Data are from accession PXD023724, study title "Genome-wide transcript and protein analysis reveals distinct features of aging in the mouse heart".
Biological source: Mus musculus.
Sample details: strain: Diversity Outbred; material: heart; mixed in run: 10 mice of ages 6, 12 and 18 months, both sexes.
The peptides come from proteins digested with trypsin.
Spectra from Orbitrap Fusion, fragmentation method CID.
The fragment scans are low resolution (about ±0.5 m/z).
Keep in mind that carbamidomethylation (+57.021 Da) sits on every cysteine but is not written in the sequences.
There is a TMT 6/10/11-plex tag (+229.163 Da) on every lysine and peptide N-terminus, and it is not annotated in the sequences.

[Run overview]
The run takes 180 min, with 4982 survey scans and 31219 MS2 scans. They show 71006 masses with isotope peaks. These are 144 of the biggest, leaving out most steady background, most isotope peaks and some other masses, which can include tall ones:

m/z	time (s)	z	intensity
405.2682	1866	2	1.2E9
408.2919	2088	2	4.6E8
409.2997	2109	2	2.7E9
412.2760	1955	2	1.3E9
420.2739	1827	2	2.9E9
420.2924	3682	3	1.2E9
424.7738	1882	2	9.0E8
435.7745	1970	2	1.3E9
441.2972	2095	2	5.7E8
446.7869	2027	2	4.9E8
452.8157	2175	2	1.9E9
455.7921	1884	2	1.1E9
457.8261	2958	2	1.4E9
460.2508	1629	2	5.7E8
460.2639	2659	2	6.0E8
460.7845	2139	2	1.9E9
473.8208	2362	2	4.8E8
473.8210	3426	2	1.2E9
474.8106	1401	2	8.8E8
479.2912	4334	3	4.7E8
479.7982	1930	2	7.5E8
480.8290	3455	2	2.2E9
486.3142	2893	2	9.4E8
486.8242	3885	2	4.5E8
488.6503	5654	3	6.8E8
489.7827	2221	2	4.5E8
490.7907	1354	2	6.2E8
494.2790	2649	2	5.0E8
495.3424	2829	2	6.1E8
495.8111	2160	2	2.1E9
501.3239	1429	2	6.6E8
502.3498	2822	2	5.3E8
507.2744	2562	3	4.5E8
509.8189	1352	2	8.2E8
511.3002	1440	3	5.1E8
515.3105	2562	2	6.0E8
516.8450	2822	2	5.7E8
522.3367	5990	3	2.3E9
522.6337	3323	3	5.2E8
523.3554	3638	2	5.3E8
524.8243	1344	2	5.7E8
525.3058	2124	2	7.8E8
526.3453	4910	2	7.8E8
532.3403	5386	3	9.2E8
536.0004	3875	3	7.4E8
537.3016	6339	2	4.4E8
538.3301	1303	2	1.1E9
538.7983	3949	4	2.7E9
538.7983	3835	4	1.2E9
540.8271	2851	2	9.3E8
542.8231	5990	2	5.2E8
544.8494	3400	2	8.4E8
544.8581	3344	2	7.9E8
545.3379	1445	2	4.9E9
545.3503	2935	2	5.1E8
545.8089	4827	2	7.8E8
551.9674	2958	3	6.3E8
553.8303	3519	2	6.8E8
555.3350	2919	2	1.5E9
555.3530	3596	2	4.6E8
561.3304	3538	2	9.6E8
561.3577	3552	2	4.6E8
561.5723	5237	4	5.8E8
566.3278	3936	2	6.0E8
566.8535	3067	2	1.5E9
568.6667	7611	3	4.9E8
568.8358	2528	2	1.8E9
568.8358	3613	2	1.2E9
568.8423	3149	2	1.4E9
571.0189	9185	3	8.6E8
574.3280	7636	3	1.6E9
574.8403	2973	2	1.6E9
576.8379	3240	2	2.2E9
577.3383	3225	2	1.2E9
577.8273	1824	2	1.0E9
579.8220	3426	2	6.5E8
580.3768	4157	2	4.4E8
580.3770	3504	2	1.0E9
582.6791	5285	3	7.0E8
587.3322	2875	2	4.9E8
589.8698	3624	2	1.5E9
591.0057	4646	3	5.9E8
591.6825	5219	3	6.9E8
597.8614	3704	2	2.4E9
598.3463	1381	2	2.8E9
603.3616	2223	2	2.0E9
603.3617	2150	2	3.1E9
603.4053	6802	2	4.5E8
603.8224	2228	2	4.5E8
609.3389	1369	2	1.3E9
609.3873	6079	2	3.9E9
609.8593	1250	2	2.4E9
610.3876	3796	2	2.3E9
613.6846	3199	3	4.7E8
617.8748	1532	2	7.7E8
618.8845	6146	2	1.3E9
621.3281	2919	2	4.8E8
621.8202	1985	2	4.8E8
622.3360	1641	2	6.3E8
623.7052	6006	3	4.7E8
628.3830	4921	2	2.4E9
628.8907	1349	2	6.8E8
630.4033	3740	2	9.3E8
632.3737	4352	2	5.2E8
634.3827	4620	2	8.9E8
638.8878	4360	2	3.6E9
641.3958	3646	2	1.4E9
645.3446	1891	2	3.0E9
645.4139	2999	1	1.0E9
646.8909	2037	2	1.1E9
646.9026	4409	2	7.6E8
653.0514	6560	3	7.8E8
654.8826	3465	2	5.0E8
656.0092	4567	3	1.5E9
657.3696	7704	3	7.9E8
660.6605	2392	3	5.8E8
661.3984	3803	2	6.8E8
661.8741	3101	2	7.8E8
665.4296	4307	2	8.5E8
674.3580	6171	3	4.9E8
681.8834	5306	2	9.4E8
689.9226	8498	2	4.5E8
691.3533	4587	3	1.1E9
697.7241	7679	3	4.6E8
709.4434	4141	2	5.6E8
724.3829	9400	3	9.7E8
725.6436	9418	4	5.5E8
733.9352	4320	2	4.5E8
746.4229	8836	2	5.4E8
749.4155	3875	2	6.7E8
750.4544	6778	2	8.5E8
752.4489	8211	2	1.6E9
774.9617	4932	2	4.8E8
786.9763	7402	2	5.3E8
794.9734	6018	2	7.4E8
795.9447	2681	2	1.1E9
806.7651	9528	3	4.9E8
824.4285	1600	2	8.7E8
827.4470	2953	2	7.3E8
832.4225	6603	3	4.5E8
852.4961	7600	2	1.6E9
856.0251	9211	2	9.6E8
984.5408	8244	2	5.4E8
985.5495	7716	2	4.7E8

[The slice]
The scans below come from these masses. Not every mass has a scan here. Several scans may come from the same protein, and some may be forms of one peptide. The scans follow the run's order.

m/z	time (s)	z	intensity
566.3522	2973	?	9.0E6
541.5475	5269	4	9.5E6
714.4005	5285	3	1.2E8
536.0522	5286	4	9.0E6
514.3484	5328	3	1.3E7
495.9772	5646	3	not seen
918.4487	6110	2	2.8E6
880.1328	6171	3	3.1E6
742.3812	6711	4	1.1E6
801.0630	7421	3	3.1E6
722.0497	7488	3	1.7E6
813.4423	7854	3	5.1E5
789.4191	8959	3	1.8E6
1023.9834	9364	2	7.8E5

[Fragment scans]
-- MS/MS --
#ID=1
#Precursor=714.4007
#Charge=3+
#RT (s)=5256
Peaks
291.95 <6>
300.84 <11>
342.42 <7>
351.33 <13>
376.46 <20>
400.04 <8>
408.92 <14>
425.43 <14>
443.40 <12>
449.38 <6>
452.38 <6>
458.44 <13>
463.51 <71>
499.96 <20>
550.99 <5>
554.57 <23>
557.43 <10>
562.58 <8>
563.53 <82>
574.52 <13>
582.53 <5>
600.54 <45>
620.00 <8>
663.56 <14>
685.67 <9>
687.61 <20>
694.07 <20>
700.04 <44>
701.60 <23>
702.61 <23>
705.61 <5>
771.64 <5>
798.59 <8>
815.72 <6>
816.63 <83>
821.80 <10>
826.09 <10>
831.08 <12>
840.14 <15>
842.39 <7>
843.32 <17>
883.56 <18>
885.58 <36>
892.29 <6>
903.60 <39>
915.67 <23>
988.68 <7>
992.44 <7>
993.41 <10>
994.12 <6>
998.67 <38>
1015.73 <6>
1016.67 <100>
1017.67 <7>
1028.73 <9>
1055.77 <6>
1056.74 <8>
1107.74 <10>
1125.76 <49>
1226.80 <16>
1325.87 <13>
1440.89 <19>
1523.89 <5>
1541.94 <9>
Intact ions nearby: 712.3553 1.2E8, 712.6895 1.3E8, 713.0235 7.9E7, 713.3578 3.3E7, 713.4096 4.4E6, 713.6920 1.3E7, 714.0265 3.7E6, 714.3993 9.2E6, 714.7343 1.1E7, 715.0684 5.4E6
Proposed peptide: ETNLESLPLVDTHSK [very high]
Protein: Vimentin (Vim, P20152)
Ions assigned: 376.46 is y1; 463.51 is y2; 600.54 is y3; 300.84 is y3^2; 701.60 is y4; 351.33 is y4^2; 915.67 is y6; 458.44 is y6^2; 1028.73 is y7; 1125.76 is y8; 563.53 is y8^2; 620.00 is y9^2; 892.29 is y14^2; 574.52 is b3; 687.61 is b4; 903.60 is b6; 452.38 is b6^2; 1016.67 is b7; 1226.80 is b9; 1440.89 is b11; 1541.94 is b12; 771.64 is b12^2; 840.14 is b13^2; 582.53 is y3-18; 554.57 is y8-18^2; 885.58 is b6-18; 998.67 is b7-18; 499.96 is b7-18^2; 1523.89 is b12-18; 831.08 is b13-18^2; 408.92 is y5^2 or b5^2; 557.43 is b8^2 or b3-17; 663.56 is y10^2 or b10^2; 798.59 is b5-18 or y5-18; 816.63 is y5 or b5; 1325.87 is b10 or y10; 1017.67 is b7 13C

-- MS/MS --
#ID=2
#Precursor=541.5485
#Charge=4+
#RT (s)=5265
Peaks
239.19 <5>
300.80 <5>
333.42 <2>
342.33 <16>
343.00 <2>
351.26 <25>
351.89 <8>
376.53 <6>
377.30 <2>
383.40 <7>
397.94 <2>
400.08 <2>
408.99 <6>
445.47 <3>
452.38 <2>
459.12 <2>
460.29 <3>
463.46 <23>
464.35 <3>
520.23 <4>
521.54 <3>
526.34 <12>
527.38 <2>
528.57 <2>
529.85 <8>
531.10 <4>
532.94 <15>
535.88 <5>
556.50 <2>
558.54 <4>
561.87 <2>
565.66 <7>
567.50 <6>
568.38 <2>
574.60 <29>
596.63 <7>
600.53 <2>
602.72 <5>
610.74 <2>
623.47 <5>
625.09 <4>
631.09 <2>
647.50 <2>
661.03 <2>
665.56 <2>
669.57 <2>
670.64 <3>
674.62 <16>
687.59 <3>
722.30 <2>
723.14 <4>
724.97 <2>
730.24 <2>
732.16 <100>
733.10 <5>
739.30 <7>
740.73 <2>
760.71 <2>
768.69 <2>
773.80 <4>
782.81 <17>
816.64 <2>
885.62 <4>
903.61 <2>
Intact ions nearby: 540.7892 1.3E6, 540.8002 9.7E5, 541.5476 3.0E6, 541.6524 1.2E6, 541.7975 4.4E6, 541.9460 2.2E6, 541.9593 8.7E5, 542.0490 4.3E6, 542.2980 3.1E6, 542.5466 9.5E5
Relative to scan 1, this peptide measures about 21.98 Da heavier. The peaks in common include scan 1's b4, y1 and y2. Shifted by that mass, divided by the ion's charge: that scan's b12^2 to 782.81.
Proposed peptide: ETNLESLPLVDTHSK with a sodium ion in place of a proton (+21.982 Da) (unlocalised) [high]
Protein: Vimentin (Vim, P20152)
Ions assigned: 376.53 is y1; 463.46 is y2; 674.62 is y10^2; 739.30 is y11^2; 687.59 is b4; 816.64 is b5; 732.16 is b11^2; 782.81 is b12^2; 445.47 is y2-18; 351.26 is y7^3 or y4^2; 574.60 is y8^2 or b3; 464.35 is y2 13C

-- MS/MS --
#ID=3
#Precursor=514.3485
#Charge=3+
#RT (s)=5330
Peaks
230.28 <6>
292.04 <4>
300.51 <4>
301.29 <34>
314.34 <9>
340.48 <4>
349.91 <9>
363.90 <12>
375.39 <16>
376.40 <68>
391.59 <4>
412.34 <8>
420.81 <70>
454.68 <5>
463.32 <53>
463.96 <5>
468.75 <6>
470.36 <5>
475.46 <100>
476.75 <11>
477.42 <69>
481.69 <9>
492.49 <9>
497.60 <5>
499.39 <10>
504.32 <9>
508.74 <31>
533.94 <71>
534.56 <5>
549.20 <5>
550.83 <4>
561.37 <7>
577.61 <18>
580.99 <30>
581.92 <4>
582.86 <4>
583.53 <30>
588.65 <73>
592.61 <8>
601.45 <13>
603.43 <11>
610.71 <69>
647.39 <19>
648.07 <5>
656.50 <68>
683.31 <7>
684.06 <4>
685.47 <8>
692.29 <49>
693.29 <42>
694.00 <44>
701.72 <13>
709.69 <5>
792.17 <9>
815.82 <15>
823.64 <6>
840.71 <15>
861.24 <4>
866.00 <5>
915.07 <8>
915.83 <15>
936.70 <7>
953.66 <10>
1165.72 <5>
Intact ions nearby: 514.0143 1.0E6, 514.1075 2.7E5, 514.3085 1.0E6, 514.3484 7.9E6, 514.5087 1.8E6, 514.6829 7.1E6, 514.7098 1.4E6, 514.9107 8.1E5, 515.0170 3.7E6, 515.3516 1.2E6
Proposed peptide: RLQVNILVK [very high]
Protein: Platelet glycoprotein 4 (Cd36, Q08857)
Ions assigned: 376.40 is y1; 475.46 is y2; 588.65 is y3; 701.72 is y4; 815.82 is y5; 499.39 is b2; 314.34 is b3^2; 363.90 is b4^2; 840.71 is b5; 420.81 is b5^2; 953.66 is b6; 477.42 is b6^2; 533.94 is b7^2; 583.53 is b8^2; 709.69 is b4-17; 823.64 is b5-17; 508.74 is p-18^3

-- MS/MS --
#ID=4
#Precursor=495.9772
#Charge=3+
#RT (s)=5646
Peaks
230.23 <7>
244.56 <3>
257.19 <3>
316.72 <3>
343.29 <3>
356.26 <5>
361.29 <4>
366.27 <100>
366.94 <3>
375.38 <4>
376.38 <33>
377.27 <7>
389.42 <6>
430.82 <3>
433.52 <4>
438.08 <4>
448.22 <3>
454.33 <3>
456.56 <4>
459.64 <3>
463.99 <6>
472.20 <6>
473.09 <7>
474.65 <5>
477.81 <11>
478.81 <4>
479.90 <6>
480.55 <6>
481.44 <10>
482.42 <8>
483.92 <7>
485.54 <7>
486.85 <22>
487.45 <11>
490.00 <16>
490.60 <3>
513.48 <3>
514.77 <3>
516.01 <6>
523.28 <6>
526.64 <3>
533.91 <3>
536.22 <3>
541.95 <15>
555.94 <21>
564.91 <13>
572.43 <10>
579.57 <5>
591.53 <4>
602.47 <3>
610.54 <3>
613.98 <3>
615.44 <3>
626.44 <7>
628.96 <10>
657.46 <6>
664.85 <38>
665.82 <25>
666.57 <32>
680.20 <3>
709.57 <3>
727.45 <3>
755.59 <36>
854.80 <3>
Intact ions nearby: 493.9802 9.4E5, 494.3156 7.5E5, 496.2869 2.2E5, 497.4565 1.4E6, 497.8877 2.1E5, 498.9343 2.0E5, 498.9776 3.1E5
Proposed peptide: unassigned

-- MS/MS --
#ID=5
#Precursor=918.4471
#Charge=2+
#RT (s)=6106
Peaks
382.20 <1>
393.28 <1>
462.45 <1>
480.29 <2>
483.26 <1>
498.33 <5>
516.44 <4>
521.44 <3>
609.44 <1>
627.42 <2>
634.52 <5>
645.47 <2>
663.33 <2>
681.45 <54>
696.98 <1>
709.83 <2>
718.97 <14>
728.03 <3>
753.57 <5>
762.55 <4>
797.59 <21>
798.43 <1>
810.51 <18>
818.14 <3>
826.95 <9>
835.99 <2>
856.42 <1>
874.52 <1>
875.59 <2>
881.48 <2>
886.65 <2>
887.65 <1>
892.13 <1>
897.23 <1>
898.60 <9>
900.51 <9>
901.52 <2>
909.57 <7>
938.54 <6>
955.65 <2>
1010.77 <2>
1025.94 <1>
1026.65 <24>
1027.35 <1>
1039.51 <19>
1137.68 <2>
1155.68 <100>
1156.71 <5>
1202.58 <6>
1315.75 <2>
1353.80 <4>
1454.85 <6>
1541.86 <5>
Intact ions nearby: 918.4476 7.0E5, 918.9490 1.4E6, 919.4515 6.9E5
Proposed peptide: YQLYTGAEPTTSEF [very high]
Protein: Sarcalumenin (Srl, Q7TQ48)
Ions assigned: 681.45 is y6; 810.51 is y7; 1039.51 is y10; 1202.58 is y11; 1315.75 is y12; 521.44 is b2; 634.52 is b3; 797.59 is b4; 898.60 is b5; 955.65 is b6; 1026.65 is b7; 1155.68 is b8; 1353.80 is b10; 1454.85 is b11; 1541.86 is b12; 1137.68 is b8-18; 909.57 is p-18^2; 798.43 is b4 13C; 1156.71 is b8 13C

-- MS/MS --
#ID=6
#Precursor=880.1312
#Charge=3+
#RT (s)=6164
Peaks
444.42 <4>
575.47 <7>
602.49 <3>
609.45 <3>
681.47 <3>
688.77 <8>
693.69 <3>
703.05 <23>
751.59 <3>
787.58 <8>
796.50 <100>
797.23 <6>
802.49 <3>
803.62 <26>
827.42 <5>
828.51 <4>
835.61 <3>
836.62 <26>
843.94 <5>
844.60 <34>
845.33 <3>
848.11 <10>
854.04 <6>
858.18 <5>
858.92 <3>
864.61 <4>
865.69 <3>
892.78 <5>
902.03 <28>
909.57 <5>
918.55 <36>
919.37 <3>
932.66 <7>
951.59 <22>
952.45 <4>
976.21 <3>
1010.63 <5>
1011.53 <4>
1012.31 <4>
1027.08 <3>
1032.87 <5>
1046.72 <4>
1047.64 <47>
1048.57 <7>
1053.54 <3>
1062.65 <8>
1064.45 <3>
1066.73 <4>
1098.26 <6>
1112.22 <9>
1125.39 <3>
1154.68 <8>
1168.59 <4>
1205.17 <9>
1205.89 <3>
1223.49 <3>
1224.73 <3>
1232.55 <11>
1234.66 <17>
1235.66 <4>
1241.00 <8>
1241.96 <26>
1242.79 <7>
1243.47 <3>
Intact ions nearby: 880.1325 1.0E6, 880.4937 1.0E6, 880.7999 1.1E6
Proposed peptide: TLMLN[Deamidated]EDKPADDYSAVLQR [very high]
Protein: Sarcalumenin (Srl, Q7TQ48)
Ions assigned: 836.62 is y7; 951.59 is y8; 1066.73 is y9; 1234.66 is y11; 796.50 is y12^2; 854.04 is y13^2; 918.55 is y14^2; 976.21 is y15^2; 1098.26 is y17^2; 1154.68 is y18^2; 444.42 is b2; 575.47 is b3; 803.62 is b5; 932.66 is b6; 1047.64 is b7; 703.05 is b8^2; 751.59 is b9^2; 844.60 is b11^2; 902.03 is b12^2; 1062.65 is b15^2; 1112.22 is b16^2; 1232.55 is b18^2; 952.45 is y8 13C; 1048.57 is b7 13C; 1235.66 is y11 13C

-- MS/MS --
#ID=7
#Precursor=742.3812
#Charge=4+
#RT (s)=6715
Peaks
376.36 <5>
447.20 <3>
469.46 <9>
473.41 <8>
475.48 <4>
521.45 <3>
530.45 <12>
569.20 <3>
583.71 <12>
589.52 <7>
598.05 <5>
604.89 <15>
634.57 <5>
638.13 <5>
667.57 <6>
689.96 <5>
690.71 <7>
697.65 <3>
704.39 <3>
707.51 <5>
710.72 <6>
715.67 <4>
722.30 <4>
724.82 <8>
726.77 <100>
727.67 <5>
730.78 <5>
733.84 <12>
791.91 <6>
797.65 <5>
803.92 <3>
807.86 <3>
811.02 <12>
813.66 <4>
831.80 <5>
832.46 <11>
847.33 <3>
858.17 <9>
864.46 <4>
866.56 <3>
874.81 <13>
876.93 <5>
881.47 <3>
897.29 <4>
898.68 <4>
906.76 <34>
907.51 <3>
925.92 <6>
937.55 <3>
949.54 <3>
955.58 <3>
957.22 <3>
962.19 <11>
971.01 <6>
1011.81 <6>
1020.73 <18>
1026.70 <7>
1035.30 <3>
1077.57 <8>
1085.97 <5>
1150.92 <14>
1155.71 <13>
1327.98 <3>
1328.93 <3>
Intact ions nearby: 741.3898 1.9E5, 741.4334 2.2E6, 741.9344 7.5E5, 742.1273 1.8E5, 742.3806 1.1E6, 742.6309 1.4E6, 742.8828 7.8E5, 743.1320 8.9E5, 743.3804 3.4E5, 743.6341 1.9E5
Relative to scan 5, the neutral mass is about 1130.62 Da heavier. The peaks in common include that scan's b2, b3, b5, b6 and b8.
Proposed peptide: YQLYTGAEPTTSEFTVLM[Oxidation]HGPK plus a sodium ion in place of a proton (+21.982 Da), site not determined [high]
Protein: Sarcalumenin (Srl, Q7TQ48)
Ions assigned: 376.36 is y1; 473.41 is y2; 530.45 is y3; 667.57 is y4; 858.17 is y13^2; 906.76 is y14^2; 604.89 is y14^3; 1035.30 is y17^2; 521.45 is b2; 634.57 is b3; 898.68 is b5; 955.58 is b6; 1155.71 is b8; 1020.73 is b16^2; 1150.92 is b18^2; 937.55 is b6-18; 962.19 is b15-18^2 or y15-18^2

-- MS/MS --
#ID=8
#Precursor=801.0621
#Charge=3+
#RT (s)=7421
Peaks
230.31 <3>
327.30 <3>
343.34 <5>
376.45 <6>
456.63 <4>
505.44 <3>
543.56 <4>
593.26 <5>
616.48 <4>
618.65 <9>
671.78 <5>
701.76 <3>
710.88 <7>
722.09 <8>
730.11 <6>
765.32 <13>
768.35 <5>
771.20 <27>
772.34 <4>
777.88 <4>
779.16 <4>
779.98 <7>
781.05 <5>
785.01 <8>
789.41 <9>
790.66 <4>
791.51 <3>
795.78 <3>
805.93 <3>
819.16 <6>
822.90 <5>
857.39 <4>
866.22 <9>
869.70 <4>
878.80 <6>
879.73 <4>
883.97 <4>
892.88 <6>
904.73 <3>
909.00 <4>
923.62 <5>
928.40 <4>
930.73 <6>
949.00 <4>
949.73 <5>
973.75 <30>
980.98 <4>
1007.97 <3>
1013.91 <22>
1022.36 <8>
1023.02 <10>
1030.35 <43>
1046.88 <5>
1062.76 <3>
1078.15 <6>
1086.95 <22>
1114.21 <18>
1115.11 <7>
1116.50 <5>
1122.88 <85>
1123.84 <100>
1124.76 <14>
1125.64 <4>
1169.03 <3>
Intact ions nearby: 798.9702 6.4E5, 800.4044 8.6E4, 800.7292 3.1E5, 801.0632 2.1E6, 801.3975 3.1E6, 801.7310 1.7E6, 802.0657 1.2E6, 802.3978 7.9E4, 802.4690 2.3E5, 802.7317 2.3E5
Proposed peptide: not identified

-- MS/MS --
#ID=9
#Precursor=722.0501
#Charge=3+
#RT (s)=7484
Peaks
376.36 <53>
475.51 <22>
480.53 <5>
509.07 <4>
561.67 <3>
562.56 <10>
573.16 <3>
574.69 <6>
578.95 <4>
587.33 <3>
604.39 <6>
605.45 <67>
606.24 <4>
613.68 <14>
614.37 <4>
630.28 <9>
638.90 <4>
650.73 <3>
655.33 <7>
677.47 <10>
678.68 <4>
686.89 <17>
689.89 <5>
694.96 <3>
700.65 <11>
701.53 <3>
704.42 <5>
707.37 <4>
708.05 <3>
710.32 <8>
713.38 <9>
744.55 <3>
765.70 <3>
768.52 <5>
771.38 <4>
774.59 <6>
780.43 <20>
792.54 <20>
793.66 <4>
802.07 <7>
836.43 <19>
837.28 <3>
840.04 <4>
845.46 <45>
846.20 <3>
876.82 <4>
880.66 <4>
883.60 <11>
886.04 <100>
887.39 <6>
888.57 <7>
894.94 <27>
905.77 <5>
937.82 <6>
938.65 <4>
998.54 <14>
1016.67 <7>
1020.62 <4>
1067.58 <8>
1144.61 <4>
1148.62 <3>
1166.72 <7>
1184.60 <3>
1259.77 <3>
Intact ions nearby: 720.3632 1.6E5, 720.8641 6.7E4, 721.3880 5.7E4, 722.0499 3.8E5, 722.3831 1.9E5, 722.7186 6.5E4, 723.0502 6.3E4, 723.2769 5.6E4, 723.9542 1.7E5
Proposed peptide: EFVPWQQDLDDSVK [very high]
Protein: 5'-AMP-activated protein kinase subunit beta-2 (Prkab2, Q6PAM0)
Ions assigned: 376.36 is y1; 475.51 is y2; 562.56 is y3; 677.47 is y4; 792.54 is y5; 1020.62 is y7; 1148.62 is y8; 638.90 is y9^2; 780.43 is y11^2; 605.45 is b3; 1016.67 is b6; 1144.61 is b7; 686.89 is b9^2; 744.55 is b10^2; 802.07 is b11^2; 845.46 is b12^2; 774.59 is y5-18; 998.54 is b6-18; 836.43 is b12-18^2; 886.04 is b13-18^2; 793.66 is y5 13C

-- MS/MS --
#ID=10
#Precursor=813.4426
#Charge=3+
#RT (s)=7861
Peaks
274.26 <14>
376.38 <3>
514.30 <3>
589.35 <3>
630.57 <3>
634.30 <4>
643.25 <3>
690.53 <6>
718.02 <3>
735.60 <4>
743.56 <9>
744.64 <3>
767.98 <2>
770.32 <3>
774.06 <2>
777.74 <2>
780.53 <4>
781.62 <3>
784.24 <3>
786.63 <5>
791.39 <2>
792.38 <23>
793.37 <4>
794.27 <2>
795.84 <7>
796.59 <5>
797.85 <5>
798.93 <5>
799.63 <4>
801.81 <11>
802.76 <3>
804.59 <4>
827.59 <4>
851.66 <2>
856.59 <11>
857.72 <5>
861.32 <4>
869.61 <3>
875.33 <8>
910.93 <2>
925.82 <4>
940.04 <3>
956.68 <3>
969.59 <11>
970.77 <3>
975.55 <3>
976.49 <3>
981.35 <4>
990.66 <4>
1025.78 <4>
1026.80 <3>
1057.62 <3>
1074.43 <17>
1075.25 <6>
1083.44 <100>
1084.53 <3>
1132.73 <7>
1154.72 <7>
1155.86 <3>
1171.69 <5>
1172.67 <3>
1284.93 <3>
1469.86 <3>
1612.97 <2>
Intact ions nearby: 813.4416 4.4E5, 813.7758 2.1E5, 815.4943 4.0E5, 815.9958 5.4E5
Proposed peptide: LSAELLLGQLNTEHTEADVR [very high]
Protein: TGF-beta-activated kinase 1 and MAP3K7-binding protein 1 (Tab1, Q8CF89)
Ions assigned: 274.26 is y2; 589.35 is y5; 690.53 is y6; 827.59 is y7; 1057.62 is y9; 1171.69 is y10; 1469.86 is y13; 735.60 is y13^2; 792.38 is y14^2; 630.57 is b4; 743.56 is b5; 856.59 is b6; 1154.72 is b9; 925.82 is b15^2; 1025.78 is b17^2; 1083.44 is b18^2; 1132.73 is b19^2; 969.59 is y17^2 or b7; 1074.43 is b18-18^2 or b18-17^2; 744.64 is b5 13C; 857.72 is b6 13C; 1155.86 is b9 13C; 1172.67 is y10 13C

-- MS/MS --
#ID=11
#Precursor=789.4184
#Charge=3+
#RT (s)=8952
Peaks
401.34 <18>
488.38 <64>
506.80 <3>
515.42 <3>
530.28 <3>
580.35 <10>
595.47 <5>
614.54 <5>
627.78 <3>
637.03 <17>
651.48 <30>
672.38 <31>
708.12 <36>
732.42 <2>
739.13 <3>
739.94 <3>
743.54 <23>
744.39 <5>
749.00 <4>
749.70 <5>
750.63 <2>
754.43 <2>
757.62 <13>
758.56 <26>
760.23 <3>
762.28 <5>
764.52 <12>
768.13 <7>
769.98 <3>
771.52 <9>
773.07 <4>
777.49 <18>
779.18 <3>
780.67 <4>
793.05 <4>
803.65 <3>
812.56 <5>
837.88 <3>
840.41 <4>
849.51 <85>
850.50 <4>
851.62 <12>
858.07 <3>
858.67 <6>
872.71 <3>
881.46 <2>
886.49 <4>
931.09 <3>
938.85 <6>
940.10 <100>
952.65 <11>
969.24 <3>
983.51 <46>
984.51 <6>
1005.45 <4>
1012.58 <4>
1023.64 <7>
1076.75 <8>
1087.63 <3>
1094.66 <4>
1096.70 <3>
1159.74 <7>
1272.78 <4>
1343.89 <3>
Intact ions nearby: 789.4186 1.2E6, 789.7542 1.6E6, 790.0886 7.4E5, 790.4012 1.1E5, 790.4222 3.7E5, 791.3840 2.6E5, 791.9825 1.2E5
Proposed peptide: VSVVEPGN[Deamidated]FIAATSLYSPER [high]
Protein: D-beta-hydroxybutyrate dehydrogenase, mitochondrial (Bdh1, Q80XN0)
Ions assigned: 401.34 is y3; 488.38 is y4; 651.48 is y5; 764.52 is y6; 851.62 is y7; 952.65 is y8; 1023.64 is y9; 1094.66 is y10; 515.42 is b3; 614.54 is b4; 743.54 is b5; 1012.58 is b8; 1159.74 is b9; 580.35 is b9^2; 1272.78 is b10; 637.03 is b10^2; 1343.89 is b11; 672.38 is b11^2; 708.12 is b12^2; 758.56 is b13^2; 858.67 is b15^2; 940.10 is b16^2; 983.51 is b17^2; 1096.70 is b19^2; 793.05 is b14-18^2; 849.51 is b15-18^2; 744.39 is b5 13C

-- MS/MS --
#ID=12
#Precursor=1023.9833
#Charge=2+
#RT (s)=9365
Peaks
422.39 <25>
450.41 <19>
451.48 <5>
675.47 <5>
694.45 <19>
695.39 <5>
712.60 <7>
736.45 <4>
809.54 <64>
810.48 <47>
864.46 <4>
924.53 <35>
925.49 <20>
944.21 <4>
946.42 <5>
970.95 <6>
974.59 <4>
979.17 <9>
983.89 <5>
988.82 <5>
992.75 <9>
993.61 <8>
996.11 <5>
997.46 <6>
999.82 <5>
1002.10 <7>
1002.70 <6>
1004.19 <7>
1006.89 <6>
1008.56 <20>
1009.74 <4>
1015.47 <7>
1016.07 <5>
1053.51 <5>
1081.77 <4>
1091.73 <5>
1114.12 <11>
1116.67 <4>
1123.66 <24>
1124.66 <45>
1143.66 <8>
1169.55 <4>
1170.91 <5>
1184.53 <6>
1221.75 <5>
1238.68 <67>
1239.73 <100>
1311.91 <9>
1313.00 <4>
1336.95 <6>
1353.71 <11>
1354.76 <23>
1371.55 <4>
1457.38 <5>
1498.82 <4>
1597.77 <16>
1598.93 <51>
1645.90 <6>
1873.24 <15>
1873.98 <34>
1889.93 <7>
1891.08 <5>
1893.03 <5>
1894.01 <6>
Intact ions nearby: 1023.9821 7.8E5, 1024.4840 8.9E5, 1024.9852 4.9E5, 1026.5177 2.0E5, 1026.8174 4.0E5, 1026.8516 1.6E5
Proposed peptide: GYPFN[Deamidated]DVCQWFIDR [very high]
Protein: Sarcalumenin (Srl, Q7TQ48)
Ions assigned: 736.45 is y5; 864.46 is y6; 1123.66 is y8; 1238.68 is y9; 1353.71 is y10; 1597.77 is y12; 450.41 is b2; 694.45 is b4; 809.54 is b5; 924.53 is b6; 422.39 is a2; 451.48 is b2 13C; 695.39 is b4 13C; 925.49 is b6 13C

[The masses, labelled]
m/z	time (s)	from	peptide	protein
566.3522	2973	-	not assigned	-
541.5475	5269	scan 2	ETNLESLPLVDTHSK and a sodium ion in place of a proton (+21.982 Da), position not fixed by the fragments	Vim
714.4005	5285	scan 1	ETNLESLPLVDTHSK	Vim
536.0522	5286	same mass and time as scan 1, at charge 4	ETNLESLPLVDTHSK	Vim
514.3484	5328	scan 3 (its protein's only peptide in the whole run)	RLQVNILVK	Cd36 (rests on one peptide)
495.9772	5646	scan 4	not assigned	-
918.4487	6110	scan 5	YQLYTGAEPTTSEF	Srl
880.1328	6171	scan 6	TLMLN[Deamidated]EDKPADDYSAVLQR	Srl
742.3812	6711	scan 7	YQLYTGAEPTTSEFTVLM[Oxidation]HGPK with a sodium ion in place of a proton (+21.982 Da); the site is not settled	Srl
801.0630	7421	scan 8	not assigned	-
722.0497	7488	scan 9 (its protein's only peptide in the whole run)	EFVPWQQDLDDSVK	Prkab2 (rests on one peptide)
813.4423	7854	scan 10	LSAELLLGQLNTEHTEADVR	Tab1
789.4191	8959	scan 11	VSVVEPGN[Deamidated]FIAATSLYSPER	Bdh1
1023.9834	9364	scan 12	GYPFN[Deamidated]DVCQWFIDR	Srl

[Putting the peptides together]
- Scans 5, 6, 7 and 12: 4 peptides of Sarcalumenin (Srl, Q7TQ48). These scans cover residues 40-58, 120-141 and 203-216 of its 472 residues.